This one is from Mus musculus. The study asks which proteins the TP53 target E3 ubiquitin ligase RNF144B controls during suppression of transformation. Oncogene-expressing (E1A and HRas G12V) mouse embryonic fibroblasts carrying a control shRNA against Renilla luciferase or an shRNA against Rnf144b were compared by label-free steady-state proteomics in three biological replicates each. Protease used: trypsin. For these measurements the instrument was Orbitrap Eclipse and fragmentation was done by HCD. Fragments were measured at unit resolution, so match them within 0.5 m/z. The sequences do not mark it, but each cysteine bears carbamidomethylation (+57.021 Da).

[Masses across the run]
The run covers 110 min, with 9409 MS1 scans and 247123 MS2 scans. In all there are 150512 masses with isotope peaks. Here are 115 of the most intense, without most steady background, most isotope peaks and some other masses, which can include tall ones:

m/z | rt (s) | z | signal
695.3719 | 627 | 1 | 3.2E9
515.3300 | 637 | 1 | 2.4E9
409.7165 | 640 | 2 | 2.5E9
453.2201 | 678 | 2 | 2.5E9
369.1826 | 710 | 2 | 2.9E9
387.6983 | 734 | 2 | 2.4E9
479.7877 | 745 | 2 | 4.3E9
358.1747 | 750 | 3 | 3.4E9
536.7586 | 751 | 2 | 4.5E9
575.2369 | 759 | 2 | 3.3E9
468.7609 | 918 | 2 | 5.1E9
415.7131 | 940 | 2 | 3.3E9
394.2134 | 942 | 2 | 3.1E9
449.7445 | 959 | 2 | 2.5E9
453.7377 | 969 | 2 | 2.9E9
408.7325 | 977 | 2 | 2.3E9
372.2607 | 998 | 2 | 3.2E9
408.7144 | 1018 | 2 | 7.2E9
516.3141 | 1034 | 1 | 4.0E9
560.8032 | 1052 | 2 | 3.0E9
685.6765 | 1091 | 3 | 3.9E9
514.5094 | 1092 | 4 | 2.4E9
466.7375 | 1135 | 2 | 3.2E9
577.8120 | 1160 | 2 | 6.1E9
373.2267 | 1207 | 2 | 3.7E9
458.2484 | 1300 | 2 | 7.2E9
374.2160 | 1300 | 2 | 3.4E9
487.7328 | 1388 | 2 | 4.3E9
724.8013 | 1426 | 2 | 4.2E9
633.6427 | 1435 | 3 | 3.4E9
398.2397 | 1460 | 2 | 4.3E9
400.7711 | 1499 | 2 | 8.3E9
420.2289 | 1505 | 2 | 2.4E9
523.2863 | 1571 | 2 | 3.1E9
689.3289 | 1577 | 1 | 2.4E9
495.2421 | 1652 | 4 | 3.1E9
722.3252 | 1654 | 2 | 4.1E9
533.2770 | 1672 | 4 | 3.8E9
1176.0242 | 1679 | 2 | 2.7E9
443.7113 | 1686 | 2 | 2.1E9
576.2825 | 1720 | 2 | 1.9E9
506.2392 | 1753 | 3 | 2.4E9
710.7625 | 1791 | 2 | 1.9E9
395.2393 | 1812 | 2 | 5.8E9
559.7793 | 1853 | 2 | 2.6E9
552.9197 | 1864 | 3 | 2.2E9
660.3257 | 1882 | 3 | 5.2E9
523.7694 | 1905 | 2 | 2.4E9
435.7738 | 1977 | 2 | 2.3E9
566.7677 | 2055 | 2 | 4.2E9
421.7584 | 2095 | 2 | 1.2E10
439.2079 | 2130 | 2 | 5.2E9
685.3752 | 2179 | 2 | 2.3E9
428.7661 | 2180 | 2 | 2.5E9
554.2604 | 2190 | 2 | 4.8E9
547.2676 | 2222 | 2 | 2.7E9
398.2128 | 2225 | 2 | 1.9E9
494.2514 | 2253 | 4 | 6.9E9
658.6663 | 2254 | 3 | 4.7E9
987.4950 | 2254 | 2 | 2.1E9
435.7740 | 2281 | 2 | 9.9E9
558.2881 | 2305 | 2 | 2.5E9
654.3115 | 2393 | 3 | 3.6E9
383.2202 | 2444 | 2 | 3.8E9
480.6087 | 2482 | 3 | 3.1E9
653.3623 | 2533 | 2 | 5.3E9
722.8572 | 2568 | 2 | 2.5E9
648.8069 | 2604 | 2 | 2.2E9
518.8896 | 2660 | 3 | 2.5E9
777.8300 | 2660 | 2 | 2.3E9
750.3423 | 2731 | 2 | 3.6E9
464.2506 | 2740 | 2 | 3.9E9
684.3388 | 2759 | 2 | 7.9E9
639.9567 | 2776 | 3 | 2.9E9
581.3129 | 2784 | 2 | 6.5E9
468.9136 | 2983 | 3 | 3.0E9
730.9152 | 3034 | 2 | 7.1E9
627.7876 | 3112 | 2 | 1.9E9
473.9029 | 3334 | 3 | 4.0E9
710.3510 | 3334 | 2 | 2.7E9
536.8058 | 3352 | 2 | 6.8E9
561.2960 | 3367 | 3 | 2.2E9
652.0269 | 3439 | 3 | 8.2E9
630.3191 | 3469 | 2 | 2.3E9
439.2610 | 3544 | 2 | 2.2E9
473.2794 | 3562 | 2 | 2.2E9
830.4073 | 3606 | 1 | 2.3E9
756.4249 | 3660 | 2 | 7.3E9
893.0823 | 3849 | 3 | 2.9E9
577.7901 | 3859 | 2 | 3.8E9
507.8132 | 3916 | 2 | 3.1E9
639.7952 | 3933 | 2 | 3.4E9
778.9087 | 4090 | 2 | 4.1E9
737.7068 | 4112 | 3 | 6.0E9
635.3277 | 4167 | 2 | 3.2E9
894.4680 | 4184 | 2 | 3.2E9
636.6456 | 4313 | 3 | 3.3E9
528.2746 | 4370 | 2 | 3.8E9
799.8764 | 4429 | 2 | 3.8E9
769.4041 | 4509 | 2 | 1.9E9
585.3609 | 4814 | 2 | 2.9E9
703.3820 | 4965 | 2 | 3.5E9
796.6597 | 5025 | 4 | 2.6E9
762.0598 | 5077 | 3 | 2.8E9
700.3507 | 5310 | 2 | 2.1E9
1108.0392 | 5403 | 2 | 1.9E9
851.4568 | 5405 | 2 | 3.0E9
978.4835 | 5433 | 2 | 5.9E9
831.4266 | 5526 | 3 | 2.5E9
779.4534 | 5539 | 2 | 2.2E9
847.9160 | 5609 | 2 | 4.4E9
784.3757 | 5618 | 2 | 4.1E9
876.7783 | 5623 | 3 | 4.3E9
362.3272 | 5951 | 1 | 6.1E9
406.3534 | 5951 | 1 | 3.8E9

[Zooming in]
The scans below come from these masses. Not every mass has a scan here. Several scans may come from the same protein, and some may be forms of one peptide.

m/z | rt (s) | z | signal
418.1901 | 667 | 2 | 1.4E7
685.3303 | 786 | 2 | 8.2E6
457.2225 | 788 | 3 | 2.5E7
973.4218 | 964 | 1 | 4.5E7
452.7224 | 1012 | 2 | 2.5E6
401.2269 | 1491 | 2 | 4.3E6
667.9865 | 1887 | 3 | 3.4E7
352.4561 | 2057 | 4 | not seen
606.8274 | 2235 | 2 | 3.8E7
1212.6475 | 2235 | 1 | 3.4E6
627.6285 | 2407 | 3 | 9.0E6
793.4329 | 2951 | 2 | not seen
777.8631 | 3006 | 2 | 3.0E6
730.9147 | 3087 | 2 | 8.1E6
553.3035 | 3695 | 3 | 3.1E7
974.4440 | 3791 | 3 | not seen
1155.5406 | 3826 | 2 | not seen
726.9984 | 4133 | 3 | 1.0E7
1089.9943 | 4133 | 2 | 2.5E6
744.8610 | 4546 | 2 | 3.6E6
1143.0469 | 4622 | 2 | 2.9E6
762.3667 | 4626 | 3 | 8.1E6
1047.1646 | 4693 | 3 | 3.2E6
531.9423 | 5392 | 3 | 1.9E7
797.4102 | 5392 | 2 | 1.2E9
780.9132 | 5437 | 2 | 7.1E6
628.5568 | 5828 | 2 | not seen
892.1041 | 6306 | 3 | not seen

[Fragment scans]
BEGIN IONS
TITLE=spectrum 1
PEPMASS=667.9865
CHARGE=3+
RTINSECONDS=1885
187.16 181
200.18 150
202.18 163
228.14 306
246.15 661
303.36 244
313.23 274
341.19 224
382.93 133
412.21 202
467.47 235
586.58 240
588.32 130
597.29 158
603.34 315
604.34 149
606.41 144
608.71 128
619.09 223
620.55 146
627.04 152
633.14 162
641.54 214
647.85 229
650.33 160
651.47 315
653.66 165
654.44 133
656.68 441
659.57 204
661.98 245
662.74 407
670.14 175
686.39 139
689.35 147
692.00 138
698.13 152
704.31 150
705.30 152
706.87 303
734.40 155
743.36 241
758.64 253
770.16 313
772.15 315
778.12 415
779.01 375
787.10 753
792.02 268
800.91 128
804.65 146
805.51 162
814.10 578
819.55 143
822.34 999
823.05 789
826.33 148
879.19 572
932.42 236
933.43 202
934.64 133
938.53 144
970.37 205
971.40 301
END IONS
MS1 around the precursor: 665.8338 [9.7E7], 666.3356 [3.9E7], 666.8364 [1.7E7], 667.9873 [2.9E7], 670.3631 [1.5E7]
Fragment ions: none
Proposed peptide: not identified

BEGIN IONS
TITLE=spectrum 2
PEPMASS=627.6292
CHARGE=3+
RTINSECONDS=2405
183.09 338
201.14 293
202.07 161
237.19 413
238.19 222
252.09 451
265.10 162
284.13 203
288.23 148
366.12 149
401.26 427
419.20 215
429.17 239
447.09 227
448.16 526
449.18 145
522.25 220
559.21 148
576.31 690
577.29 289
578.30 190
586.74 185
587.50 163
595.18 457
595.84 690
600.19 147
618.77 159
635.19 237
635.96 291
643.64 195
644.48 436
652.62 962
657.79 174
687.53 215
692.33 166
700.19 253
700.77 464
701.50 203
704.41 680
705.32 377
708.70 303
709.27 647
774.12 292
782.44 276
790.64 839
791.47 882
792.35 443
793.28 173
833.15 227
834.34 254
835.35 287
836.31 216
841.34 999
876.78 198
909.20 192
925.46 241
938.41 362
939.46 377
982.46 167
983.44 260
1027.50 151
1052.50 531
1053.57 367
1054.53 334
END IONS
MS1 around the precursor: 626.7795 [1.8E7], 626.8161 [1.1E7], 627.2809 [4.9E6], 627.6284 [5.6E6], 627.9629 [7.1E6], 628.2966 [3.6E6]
Fragment ions: 288.23: y2, 448.16: y3, 576.31: y4, 704.41: y5, 791.47: y6, 938.41: y7, 1052.50: y8, 595.18: y9²⁺, 652.62: y10²⁺, 709.27: y11²⁺, 790.64: y12²⁺, 841.34: y13²⁺, 876.78: y14²⁺, 201.14: b2, 692.33: b6, 183.09: b2-H2O, 284.13: b3-H2O, 925.46: b8-H2O, 644.48: b11-H2O²⁺, 449.18: y3+i, 577.29: y4+i, 705.32: y5+i, 792.35: y6+i, 1053.57: y8+i
Proposed peptide: EATYINHNFSQQCLR
Confidence: high, 99%
Protein: Eukaryotic translation initiation factor 3 subunit D (Eif3d, O70194)

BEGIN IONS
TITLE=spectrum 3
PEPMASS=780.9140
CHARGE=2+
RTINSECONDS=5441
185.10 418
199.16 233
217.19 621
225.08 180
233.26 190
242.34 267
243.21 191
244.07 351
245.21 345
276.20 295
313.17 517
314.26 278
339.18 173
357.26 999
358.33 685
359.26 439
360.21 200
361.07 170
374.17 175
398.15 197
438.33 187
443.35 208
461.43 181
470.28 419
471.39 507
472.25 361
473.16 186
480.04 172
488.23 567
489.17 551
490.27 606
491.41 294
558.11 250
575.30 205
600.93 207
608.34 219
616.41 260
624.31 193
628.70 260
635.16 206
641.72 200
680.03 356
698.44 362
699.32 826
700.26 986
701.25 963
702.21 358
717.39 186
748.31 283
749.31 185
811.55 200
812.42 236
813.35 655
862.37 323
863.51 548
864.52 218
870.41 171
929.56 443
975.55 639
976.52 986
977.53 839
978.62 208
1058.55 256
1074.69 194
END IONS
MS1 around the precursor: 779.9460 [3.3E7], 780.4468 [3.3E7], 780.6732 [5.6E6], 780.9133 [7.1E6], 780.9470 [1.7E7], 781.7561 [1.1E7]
Fragment ions: 699.32: y6, 813.35: y7, 976.52: y8, 748.31: b6, 862.37: b7, 975.55: b8, 199.16: a2
Proposed peptide: EPMNIYNLNAIIR
Confidence: fairly high, 90%
Protein: Protein bicaudal D homolog 1 (Bicd1, Q8BR07)

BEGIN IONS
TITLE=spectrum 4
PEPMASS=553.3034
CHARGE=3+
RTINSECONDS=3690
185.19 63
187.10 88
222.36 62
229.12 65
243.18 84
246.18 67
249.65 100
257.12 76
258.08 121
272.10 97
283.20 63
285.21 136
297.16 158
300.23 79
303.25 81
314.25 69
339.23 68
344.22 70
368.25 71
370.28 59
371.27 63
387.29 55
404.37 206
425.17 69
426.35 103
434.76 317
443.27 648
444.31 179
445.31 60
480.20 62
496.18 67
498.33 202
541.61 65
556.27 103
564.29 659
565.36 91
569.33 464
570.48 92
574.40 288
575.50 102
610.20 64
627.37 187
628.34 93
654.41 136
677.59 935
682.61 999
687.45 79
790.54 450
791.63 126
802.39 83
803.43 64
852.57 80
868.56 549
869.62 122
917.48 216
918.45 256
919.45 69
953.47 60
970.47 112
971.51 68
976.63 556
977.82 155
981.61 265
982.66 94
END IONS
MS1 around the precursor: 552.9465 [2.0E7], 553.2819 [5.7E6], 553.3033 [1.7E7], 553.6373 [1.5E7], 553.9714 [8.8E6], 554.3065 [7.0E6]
Fragment ions: 246.18: y2, 303.25: y3, 404.37: y4, 564.29: y5, 677.59: y6, 339.23: y6²⁺, 790.54: y7, 976.63: y8, 370.28: b3, 498.33: b4, 249.65: b4²⁺, 569.33: b5, 682.61: b6, 868.56: b7, 434.76: b7²⁺, 981.61: b8, 285.21: y3-H2O or b5²⁺, 565.36: y5+i, 570.48: b5+i, 791.63: y7+i, 869.62: b7+i, 977.82: y8+i, 982.66: b8+i
Proposed peptide: RVNQAIWLLCTGAR
Confidence: high, 99%
Protein: Small ribosomal subunit protein uS7 (Rps5, P97461)

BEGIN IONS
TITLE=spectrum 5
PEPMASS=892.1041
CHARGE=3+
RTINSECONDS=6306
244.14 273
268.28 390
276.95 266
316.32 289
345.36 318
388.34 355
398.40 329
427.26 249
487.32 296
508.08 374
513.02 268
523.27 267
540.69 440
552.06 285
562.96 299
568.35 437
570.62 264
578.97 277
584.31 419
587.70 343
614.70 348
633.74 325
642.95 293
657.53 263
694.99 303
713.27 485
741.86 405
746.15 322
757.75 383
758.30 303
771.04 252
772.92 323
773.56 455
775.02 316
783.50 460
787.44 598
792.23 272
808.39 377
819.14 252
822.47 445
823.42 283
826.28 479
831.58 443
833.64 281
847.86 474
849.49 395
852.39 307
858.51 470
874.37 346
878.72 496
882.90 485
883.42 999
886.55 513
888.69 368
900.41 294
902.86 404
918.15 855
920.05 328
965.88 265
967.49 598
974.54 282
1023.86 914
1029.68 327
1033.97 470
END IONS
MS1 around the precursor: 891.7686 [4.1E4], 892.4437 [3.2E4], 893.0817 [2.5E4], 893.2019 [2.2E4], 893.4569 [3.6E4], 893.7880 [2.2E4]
Fragment ions: none
Proposed peptide: none found

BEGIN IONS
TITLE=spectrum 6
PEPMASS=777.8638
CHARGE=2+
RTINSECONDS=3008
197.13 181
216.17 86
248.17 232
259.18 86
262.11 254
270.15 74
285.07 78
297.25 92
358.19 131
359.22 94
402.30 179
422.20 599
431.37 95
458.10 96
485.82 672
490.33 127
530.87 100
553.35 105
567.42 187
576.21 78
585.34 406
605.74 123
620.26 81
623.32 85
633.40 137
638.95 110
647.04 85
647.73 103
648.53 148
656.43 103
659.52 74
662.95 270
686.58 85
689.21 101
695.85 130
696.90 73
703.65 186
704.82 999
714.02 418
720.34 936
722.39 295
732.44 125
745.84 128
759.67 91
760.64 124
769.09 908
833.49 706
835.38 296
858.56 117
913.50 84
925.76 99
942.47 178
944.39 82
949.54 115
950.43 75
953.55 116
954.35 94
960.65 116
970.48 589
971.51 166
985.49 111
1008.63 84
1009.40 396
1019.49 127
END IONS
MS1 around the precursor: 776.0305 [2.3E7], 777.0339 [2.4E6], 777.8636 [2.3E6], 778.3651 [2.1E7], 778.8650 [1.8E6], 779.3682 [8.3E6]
Fragment ions: 262.11: y2, 422.20: y3, 585.34: y4, 722.39: y5, 835.38: y6, 270.15: b2, 720.34: b6, 833.49: b7, 970.48: b8, 485.82: b8²⁺, 704.82: b11²⁺, 953.55: b8-NH3, 942.47: a8, 769.09: precursor-H2O²⁺, 971.51: b8+i
Proposed peptide: RLGMFDLHYCDK
Confidence: high, 99%
Protein: Alpha-1-antiproteinase (SERPINA1, P34955, Bos taurus), a common contaminant

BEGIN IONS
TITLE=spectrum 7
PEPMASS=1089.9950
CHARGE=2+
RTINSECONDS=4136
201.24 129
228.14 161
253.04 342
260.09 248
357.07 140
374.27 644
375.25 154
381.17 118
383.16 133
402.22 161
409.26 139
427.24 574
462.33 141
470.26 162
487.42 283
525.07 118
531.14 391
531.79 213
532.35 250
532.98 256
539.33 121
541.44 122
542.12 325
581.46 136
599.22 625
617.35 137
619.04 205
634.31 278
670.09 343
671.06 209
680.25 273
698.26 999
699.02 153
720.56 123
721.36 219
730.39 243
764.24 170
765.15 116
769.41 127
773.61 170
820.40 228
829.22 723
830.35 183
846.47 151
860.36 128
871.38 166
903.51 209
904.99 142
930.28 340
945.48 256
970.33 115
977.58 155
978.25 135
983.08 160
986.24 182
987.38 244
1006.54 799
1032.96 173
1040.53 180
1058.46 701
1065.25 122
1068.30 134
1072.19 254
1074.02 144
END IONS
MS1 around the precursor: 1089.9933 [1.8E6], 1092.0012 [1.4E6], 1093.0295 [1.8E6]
Fragment ions: 260.09: y2, 374.27: y3, 487.42: y4, 634.31: y5, 721.36: y6, 820.40: y7, 1006.54: y9, 945.48: y18²⁺, 427.24: b3, 542.12: b4, 599.22: b5, 698.26: b6, 829.22: b7, 930.28: b8, 987.38: b9, 1058.46: b10, 470.26: y4-NH3, 617.35: y5-NH3, 680.25: b6-H2O, 375.25: y3+i, 830.35: b7+i
Proposed peptide: CEHDGVMTGAN[Deamidated]GEVSFINIK
Confidence: high, 98%
Protein: Eukaryotic translation initiation factor 3 subunit D (Eif3d, O70194)

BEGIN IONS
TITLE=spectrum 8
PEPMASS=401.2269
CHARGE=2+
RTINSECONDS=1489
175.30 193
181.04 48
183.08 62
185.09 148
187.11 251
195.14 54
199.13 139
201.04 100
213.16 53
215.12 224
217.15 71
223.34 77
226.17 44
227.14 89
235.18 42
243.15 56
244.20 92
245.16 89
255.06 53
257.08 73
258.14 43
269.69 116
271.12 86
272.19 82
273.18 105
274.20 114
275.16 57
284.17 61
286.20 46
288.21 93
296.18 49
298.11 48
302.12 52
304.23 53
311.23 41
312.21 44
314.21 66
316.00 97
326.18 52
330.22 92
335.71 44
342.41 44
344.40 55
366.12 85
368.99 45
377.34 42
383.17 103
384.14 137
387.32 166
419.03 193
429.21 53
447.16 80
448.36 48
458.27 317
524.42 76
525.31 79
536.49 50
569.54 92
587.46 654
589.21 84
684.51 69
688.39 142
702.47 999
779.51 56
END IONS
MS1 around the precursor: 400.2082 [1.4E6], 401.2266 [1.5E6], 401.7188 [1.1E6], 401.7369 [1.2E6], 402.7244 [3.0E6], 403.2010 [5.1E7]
Fragment ions: 175.30: y1, 274.20: y2, 387.32: y3, 458.27: y4, 587.46: y5, 702.47: y6, 215.12: b2, 326.18: b3-H2O, 187.11: a2
Proposed peptide: VDEALVR
Confidence: high, 99%
Protein: Mediator of RNA polymerase II transcription subunit 13 (Med13, Q5SWW4) (or a close relative)

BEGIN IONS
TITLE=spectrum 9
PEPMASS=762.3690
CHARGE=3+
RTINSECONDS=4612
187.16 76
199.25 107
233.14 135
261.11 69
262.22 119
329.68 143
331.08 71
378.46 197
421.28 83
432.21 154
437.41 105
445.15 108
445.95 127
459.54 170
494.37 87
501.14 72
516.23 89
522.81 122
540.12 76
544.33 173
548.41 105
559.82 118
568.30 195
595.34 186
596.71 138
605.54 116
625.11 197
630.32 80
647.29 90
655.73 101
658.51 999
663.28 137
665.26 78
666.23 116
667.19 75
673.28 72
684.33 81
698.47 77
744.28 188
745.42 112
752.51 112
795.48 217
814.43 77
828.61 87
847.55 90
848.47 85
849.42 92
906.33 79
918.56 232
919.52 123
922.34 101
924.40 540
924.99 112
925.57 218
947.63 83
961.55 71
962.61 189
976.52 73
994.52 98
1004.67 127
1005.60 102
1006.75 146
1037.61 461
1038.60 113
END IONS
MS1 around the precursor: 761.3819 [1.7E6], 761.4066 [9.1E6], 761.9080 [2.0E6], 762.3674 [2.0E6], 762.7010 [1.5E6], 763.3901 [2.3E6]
Fragment ions: 262.22: y2, 432.21: y4, 595.34: y5, 795.48: y7, 924.40: y8, 1037.61: y9, 684.33: y12²⁺, 814.43: y14²⁺, 544.33: b6, 658.51: b7, 378.46: b8²⁺, 918.56: b9, 540.12: b10²⁺, 568.30: b11²⁺, 625.11: b12²⁺, 630.32: a7, 919.52: b9+i, 1038.60: y9+i
Proposed peptide: RSGSGVNPYCGLIEEAYGLDK
Confidence: high, 99%
Protein: Importin subunit alpha-7 (Kpna6, O35345)

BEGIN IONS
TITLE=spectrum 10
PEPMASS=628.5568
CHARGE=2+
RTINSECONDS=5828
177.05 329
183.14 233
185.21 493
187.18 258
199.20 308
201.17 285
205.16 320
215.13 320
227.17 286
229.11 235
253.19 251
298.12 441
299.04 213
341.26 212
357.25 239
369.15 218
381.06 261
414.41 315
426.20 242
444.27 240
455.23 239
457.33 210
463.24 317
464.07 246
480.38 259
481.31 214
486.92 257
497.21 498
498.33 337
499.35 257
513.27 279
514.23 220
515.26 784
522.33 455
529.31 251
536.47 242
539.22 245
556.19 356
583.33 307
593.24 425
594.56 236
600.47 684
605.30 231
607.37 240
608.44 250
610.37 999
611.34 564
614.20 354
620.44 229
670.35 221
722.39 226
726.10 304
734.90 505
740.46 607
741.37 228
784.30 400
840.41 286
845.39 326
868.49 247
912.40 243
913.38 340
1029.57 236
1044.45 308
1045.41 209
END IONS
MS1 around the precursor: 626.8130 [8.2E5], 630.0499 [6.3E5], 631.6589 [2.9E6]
Fragment ions: none
Proposed peptide: not identified

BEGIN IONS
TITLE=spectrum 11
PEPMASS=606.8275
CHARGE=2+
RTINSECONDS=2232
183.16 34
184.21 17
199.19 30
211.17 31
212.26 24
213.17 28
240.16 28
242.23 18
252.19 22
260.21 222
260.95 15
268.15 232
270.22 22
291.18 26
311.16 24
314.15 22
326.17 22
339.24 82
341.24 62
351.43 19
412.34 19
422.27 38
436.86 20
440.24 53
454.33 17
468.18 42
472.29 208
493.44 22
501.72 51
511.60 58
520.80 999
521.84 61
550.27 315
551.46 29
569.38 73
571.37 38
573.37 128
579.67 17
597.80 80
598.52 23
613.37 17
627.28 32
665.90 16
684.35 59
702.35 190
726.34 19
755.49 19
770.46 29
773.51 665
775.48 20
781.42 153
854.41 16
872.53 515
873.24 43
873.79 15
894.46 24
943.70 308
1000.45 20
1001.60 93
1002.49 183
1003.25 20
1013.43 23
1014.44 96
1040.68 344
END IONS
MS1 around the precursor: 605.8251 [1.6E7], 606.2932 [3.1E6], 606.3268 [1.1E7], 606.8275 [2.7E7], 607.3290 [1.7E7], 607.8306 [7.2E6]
Fragment ions: 260.21: y2, 472.29: y4, 573.37: y5, 702.35: y6, 773.51: y7, 872.53: y8, 943.70: y9, 1040.68: y10, 520.80: y10²⁺, 571.37: y11²⁺, 270.22: b3, 341.24: b4, 440.24: b5, 684.35: y6-H2O, 252.19: b3-H2O, 422.27: b5-H2O, 493.44: b6-H2O
Proposed peptide: ATPAVAETPDIK
Confidence: high, 99%
Protein: Small ribosomal subunit protein uS7 (Rps5, P97461)

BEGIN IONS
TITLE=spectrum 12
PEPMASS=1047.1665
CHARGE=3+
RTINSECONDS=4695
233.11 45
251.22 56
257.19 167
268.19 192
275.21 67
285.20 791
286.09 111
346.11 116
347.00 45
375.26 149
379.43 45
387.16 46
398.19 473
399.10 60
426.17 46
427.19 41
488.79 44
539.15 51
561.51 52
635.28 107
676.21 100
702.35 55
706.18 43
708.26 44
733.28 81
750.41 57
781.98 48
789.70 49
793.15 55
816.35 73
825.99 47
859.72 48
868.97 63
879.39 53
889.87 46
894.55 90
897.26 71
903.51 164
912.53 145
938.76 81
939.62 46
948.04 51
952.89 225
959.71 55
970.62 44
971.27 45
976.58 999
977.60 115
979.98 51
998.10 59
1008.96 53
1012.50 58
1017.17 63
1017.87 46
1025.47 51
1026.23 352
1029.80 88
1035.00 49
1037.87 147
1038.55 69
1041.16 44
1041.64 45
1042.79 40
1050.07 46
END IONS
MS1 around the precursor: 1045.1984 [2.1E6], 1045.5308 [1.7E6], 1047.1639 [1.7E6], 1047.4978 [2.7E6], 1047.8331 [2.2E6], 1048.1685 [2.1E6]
Fragment ions: 635.28: y5, 750.41: y6, 879.39: y7, 976.58: y8, 702.35: y12²⁺, 285.20: b2, 398.19: b3, 676.21: b5, 733.28: b6, 781.98: b13²⁺, 868.97: b15²⁺, 912.53: b16²⁺, 1026.23: b18²⁺, 375.26: y3-H2O, 903.51: b16-H2O²⁺, 257.19: a2, 399.10: b3+i, 977.60: y8+i
Proposed peptide: FHIYN[Deamidated]GTRPCESVSSSVQLPEDELFAR
Confidence: fairly high, 90%
Protein: Ubiquitin carboxyl-terminal hydrolase 9X (Usp9x, P70398)

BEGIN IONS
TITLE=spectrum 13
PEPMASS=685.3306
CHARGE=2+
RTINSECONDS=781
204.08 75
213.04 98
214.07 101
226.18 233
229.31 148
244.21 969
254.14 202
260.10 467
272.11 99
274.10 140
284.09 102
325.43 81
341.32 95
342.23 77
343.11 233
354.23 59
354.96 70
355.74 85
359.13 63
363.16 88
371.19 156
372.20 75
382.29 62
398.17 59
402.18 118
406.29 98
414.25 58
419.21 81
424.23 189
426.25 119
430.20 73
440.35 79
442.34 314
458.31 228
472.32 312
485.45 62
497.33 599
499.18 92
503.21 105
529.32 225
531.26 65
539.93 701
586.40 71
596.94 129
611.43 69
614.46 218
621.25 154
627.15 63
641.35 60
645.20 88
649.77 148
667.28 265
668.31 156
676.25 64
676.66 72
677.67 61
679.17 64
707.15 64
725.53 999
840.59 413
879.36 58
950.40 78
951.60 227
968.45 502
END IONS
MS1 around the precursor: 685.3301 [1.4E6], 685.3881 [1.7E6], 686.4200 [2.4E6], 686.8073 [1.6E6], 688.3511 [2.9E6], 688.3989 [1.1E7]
Fragment ions: 284.09: y2, 371.19: y3, 458.31: y4, 529.32: y5, 725.53: y7, 363.16: y7²⁺, 840.59: y8, 968.45: y9, 614.46: y11²⁺, 649.77: y12²⁺, 274.10: b3, 402.18: b4, 645.20: b6, 440.35: y4-H2O, 611.43: y6-NH3, 950.40: y9-H2O, 627.15: b6-H2O
Proposed peptide: AAMQQDPVASSHK
Confidence: high, 99%
Protein: Glutathione S-transferase omega-1 (Gsto1, O09131)

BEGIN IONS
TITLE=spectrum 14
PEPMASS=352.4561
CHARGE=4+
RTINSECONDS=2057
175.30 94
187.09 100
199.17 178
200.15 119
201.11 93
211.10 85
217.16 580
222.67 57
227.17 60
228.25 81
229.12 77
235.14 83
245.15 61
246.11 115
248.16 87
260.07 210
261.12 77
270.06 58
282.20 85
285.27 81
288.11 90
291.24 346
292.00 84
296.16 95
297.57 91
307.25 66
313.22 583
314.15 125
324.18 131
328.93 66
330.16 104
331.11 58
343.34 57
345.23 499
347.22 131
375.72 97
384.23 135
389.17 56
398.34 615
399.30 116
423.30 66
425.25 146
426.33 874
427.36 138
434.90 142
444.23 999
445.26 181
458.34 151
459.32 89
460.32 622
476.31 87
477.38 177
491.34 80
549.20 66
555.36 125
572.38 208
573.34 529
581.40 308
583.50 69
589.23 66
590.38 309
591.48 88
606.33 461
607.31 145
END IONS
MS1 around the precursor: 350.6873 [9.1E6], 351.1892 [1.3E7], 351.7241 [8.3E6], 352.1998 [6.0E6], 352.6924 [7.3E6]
Fragment ions: 246.11: y2, 347.22: y3, 444.23: y4, 222.67: y4²⁺, 291.24: y5²⁺, 384.23: y6²⁺, 434.90: y7²⁺, 491.34: y8²⁺, 313.22: b3, 426.33: b4, 330.16: y3-NH3, 296.16: b3-NH3, 285.27: a3, 581.40: y5 or b10²⁺, 427.36: b4+i, 445.26: y4+i
Proposed peptide: RVGIITWHPTAR
Confidence: high, 99%
Protein: Coronin-1B (Coro1b, Q9WUM3)

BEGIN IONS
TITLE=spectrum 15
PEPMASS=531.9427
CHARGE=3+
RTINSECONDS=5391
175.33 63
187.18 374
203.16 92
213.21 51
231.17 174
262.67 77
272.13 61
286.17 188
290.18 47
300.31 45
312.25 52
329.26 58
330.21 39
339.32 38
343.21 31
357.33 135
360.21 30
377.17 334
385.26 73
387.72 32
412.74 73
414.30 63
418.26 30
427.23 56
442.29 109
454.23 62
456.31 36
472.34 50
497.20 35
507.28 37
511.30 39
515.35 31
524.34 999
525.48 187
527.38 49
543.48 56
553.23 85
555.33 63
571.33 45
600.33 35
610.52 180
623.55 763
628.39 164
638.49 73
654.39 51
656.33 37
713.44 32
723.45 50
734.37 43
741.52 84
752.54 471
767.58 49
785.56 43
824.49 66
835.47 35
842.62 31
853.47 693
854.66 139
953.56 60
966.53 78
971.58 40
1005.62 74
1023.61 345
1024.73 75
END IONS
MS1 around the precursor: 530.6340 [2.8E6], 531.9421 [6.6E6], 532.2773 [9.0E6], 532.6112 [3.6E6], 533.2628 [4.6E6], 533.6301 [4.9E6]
Fragment ions: 175.33: y1, 290.18: y2, 377.17: y3, 524.34: y4, 262.67: y4²⁺, 623.55: y5, 312.25: y5²⁺, 752.54: y6, 853.47: y7, 966.53: y8, 1023.61: y9, 187.18: b2, 300.31: b3, 357.33: b4, 472.34: b5, 571.33: b6, 286.17: b6²⁺, 628.39: b7, 741.52: b8, 842.62: b9, 971.58: b10, 360.21: y3-NH3, 507.28: y4-NH3, 835.47: y7-H2O, 1005.62: y9-H2O, 610.52: y11-H2O²⁺, 339.32: b4-H2O, 723.45: b8-H2O, 824.49: b9-H2O, 953.56: b10-H2O, 525.48: y4+i, 854.66: y7+i, 1024.73: y9+i
Proposed peptide: SVLGDVGITEVFSDR
Confidence: high, 99%
Protein: Alpha-1-antiproteinase (SERPINA1, P34955, Bos taurus), a common contaminant

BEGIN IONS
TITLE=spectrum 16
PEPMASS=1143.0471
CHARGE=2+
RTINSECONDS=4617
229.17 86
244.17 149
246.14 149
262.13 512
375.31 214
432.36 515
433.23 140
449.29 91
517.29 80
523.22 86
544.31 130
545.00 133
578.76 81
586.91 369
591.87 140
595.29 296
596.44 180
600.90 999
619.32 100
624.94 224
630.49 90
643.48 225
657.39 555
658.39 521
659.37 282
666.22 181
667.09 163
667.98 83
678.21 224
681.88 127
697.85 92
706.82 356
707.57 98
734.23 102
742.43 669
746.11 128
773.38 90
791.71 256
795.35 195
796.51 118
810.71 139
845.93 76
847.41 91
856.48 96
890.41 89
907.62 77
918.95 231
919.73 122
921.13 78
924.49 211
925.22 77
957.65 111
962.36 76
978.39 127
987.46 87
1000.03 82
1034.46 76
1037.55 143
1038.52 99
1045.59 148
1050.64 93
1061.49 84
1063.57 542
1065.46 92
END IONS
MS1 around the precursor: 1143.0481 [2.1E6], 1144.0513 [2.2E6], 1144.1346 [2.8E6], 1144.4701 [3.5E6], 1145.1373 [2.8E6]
The same neutral mass as scan 9, in a different charge state and at about the same time. Shared peaks include scan 9's b6, y2, y4, y5, y7, y8 and y9.
Fragment ions: 262.13: y2, 375.31: y3, 432.36: y4, 595.29: y5, 795.35: y7, 924.49: y8, 1037.55: y9, 921.13: y16²⁺, 244.17: b2, 544.31: b6, 845.93: b16²⁺, 907.62: y8-NH3, 1061.49: b10-NH3, 890.41: a9, 433.23: y4+i, 796.51: y7+i, 1038.52: y9+i
Proposed peptide: RSGSGVNPYCGLIEEAYGLDK
Confidence: high, 99%
Protein: Importin subunit alpha-7 (Kpna6, O35345)

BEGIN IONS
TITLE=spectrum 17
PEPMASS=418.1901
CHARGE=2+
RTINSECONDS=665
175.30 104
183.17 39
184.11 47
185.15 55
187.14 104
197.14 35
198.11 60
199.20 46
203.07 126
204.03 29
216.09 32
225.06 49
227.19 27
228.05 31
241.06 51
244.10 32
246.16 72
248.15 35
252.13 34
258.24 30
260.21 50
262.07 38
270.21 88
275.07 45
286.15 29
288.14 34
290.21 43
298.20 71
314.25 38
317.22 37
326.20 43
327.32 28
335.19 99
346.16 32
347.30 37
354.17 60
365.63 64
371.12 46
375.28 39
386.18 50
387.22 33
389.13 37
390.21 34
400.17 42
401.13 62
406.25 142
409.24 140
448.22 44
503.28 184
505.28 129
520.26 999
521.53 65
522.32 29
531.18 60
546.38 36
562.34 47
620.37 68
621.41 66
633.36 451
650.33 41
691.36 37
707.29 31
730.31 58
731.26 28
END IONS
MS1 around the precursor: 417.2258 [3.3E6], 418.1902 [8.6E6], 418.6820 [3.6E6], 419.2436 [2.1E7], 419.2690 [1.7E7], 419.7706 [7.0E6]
Fragment ions: 175.30: y1, 246.16: y2, 406.25: y3, 520.26: y4, 633.36: y5, 203.07: b2, 503.28: y4-NH3, 185.15: b2-H2O, 298.20: b3-H2O, 288.14: a3, 409.24: precursor-H2O²⁺
Proposed peptide: DSINCAR
Confidence: fairly high, 95%
Protein: Ubiquitin carboxyl-terminal hydrolase 9X (Usp9x, P70398)

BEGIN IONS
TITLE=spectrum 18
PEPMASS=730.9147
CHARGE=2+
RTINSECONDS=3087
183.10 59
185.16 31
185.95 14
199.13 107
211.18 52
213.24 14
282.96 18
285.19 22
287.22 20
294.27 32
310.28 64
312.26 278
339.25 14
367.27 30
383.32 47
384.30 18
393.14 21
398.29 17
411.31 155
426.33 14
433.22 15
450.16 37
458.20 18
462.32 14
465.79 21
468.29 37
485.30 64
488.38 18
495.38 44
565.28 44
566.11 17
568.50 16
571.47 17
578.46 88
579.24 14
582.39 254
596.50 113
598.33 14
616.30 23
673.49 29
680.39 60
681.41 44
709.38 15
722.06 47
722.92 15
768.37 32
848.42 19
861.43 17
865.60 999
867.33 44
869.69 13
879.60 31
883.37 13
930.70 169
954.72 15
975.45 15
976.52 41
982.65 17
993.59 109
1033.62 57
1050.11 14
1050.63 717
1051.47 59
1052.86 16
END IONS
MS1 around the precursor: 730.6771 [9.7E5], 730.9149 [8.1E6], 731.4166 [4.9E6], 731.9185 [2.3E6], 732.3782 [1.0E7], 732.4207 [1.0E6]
Fragment ions: 1050.63: y10, 411.31: b4, 1033.62: y10-NH3, 393.14: b4-H2O, 383.32: a4, 722.06: precursor-H2O²⁺, 1051.47: y10+i
Proposed peptide: GQPQVPPEGLALVR
Confidence: fairly high, 90%
Protein: Uncharacterized protein (Gm10435, Q3UQ65)

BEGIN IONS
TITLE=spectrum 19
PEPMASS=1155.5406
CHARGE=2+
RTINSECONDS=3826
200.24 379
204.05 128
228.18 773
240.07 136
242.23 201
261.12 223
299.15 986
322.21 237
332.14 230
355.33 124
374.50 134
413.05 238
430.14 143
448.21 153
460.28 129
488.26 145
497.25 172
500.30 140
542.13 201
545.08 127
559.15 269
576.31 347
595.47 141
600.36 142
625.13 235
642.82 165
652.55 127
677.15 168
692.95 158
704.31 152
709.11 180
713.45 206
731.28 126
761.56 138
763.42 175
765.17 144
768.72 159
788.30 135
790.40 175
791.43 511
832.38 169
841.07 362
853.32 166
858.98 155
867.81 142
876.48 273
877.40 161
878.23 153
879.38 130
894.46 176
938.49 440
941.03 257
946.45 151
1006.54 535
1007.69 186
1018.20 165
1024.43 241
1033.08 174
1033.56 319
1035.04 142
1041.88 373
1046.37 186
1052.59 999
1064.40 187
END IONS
Compared with scan 2, the neutral mass is about 429.20 Da heavier. The peaks in common include scan 2's y6, y7, y8, y9²⁺, y10²⁺, y11²⁺, y12²⁺ and y13²⁺.
Fragment ions: 448.21: y3, 576.31: y4, 704.31: y5, 791.43: y6, 938.49: y7, 1052.59: y8, 595.47: y9²⁺, 652.55: y10²⁺, 709.11: y11²⁺, 790.40: y12²⁺, 841.07: y13²⁺, 941.03: y15²⁺, 1006.54: y16²⁺, 1041.88: y17²⁺, 228.18: b2, 299.15: b3, 559.15: b5, 731.28: b7, 894.46: b8, 713.45: b7-H2O, 876.48: b8-H2O, 200.24: a2
Proposed peptide: NLAMEATYINHNFSQQCLR
Confidence: high, 99%
Protein: Eukaryotic translation initiation factor 3 subunit D (Eif3d, O70194)

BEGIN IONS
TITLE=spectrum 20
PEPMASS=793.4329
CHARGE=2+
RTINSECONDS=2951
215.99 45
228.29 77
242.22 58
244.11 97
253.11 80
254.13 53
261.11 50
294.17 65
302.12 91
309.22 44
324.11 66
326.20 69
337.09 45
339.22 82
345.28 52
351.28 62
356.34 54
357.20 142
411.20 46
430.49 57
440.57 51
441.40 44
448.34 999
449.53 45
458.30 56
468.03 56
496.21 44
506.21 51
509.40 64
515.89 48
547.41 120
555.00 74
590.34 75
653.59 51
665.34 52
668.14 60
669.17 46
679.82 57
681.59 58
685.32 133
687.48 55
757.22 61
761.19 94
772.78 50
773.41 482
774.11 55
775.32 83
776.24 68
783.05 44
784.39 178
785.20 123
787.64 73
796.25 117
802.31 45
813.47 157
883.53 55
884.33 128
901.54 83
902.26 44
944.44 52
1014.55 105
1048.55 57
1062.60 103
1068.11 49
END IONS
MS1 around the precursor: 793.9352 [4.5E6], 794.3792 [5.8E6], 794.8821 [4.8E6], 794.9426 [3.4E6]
Fragment ions: 294.17: y2, 351.28: y3, 448.34: y4, 547.41: y5, 773.41: y7, 901.54: y8, 1014.55: y9, 228.29: b2, 357.20: b3, 458.30: b4, 685.32: b6, 813.47: b7, 883.53: y8-H2O, 339.22: b3-H2O, 784.39: precursor-H2O²⁺, 449.53: y4+i
Proposed peptide: KVETNLQPEVPGFK
Confidence: high, 99%
Protein: Nucleolar protein 11 (Nol11, Q8BJW5)

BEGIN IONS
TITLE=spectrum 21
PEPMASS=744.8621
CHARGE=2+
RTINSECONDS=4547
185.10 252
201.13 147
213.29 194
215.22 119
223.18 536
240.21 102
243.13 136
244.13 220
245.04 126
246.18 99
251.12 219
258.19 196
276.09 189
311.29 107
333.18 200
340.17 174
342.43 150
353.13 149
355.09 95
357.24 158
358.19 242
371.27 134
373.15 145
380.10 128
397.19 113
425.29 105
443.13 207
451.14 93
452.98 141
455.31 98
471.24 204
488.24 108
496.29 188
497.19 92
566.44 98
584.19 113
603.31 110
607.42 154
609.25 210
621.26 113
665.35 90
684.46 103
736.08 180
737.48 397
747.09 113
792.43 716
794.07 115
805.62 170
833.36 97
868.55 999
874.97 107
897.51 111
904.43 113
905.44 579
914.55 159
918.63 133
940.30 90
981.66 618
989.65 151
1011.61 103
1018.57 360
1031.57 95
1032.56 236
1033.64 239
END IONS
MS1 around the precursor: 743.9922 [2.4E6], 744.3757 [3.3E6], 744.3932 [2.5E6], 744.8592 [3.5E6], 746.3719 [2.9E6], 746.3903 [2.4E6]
Fragment ions: 246.18: y2, 333.18: y3, 496.29: y4, 609.25: y5, 737.48: y6, 868.55: y7, 981.66: y8, 251.12: b2, 380.10: b3, 621.26: b5, 603.31: b5-H2O, 223.18: a2, 736.08: precursor-H2O²⁺
Proposed peptide: SYEQLMQLYSAR
Confidence: high, 99%
Protein: Small ribosomal subunit protein uS19 (Rps15, P62843)

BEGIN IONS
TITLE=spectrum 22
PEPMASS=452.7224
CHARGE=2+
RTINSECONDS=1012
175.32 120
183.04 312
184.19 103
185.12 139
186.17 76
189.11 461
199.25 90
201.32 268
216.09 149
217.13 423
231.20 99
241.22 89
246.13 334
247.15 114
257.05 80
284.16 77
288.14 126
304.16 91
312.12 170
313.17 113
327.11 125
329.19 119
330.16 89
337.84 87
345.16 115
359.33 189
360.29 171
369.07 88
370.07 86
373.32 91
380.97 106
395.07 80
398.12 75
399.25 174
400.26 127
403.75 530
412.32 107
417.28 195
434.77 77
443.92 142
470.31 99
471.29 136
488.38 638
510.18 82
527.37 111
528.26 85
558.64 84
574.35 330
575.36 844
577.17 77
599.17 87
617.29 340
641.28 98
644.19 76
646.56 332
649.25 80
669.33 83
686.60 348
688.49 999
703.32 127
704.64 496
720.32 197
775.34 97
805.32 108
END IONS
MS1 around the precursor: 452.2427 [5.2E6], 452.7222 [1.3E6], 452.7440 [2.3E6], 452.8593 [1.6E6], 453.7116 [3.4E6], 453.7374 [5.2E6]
Fragment ions: 175.32: y1, 304.16: y2, 488.38: y4, 617.29: y5, 688.49: y6, 217.13: b2, 288.14: b3, 199.25: b2-H2O, 399.25: b4-H2O, 189.11: a2, 417.28: y3 or b4, 470.31: b5-H2O or y4-H2O, 443.92: precursor-H2O²⁺
Proposed peptide: SEAEALER
Confidence: high, 99%
Protein: Centriole and centriolar satellite protein OFD1 (Ofd1, Q80Z25)

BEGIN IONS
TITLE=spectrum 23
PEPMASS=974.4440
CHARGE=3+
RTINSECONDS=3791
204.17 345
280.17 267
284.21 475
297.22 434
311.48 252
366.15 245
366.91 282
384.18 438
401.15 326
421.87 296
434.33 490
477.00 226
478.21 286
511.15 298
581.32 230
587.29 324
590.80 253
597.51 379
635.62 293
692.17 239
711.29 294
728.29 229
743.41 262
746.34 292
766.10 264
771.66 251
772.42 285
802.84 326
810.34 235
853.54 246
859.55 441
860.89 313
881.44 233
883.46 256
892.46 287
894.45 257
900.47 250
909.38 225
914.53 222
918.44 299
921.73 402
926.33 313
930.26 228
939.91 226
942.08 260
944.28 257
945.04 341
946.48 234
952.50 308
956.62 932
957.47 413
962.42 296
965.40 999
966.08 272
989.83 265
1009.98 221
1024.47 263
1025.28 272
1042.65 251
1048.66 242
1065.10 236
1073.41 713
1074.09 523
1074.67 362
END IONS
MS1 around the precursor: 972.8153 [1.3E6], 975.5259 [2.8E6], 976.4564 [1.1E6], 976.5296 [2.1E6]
Fragment ions: 284.21: y2, 802.84: y13²⁺, 989.83: y16²⁺, 1073.41: y18²⁺, 401.15: b4, 384.18: b4-NH3 or y6²⁺, 939.91: y15²⁺ or b17²⁺, 1024.47: b10-H2O or y8-H2O, 1042.65: y8 or b10
Proposed peptide: QGQSITCPAVCNFQTGEYIMVHDHK at M+1
Confidence: fairly high, 85%
Other candidates: none of these (very low, 15%)
Protein: Nucleolar protein 11 (Nol11, Q8BJW5)

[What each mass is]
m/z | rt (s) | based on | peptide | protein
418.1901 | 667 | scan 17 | DSINCAR | Usp9x
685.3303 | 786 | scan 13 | AAMQQDPVASSHK | Gsto1
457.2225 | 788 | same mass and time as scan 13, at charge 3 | AAMQQDPVASSHK | Gsto1
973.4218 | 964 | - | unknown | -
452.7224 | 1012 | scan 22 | SEAEALER | Ofd1
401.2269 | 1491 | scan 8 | VDEALVR | Med13 (or a close relative)
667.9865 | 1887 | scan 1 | unknown | -
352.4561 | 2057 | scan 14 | RVGIITWHPTAR | Coro1b
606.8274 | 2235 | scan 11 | ATPAVAETPDIK | Rps5
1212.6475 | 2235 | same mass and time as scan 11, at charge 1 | ATPAVAETPDIK | Rps5
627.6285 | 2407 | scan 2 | EATYINHNFSQQCLR | Eif3d
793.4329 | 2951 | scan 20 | KVETNLQPEVPGFK | Nol11
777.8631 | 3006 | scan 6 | RLGMFDLHYCDK | SERPINA1 of Bos taurus, a contaminant
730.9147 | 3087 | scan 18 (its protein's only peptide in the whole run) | GQPQVPPEGLALVR | Uncharacterized protein (Q3UQ65) (rests on one peptide)
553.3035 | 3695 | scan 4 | RVNQAIWLLCTGAR | Rps5
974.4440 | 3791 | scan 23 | QGQSITCPAVCNFQTGEYIMVHDHK at M+1 | Nol11
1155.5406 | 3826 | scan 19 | NLAMEATYINHNFSQQCLR | Eif3d
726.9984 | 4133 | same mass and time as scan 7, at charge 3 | CEHDGVMTGAN[Deamidated]GEVSFINIK | Eif3d
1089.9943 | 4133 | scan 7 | CEHDGVMTGAN[Deamidated]GEVSFINIK | Eif3d
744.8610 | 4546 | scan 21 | SYEQLMQLYSAR | Rps15
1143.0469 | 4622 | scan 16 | RSGSGVNPYCGLIEEAYGLDK | Kpna6
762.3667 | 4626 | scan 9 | RSGSGVNPYCGLIEEAYGLDK | Kpna6
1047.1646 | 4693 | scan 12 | FHIYN[Deamidated]GTRPCESVSSSVQLPEDELFAR | Usp9x
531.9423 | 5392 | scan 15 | SVLGDVGITEVFSDR | SERPINA1 of Bos taurus, a contaminant
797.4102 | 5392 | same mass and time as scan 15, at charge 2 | SVLGDVGITEVFSDR | SERPINA1 of Bos taurus, a contaminant
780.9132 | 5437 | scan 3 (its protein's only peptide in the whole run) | EPMNIYNLNAIIR | Bicd1 (rests on one peptide)
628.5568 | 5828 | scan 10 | unknown | -
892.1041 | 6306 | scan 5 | unknown | -

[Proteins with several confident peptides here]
- Scans 2, 7 and 19: 3 peptides of Eukaryotic translation initiation factor 3 subunit D (Eif3d, O70194). These scans cover residues 311-329 and 375-394 of its 548 residues.
- Scans 4 and 11: 2 peptides of Small ribosomal subunit protein uS7 (Rps5, P97461). These scans cover residues 7-18 and 146-159 of its 204 residues.
- Scans 6 and 15: 2 peptides of Alpha-1-antiproteinase (SERPINA1, P34955, Bos taurus), a common contaminant. These scans cover residues 245-256 and 323-337 of its 416 residues.
- Scans 12 and 17: 2 peptides of Ubiquitin carboxyl-terminal hydrolase 9X (Usp9x, P70398). These scans cover residues 184-210 and 838-844 of its 2559 residues.
- Scans 20 and 23: 2 peptides of Nucleolar protein 11 (Nol11, Q8BJW5). These scans cover residues 61-85 and 385-398 of its 723 residues.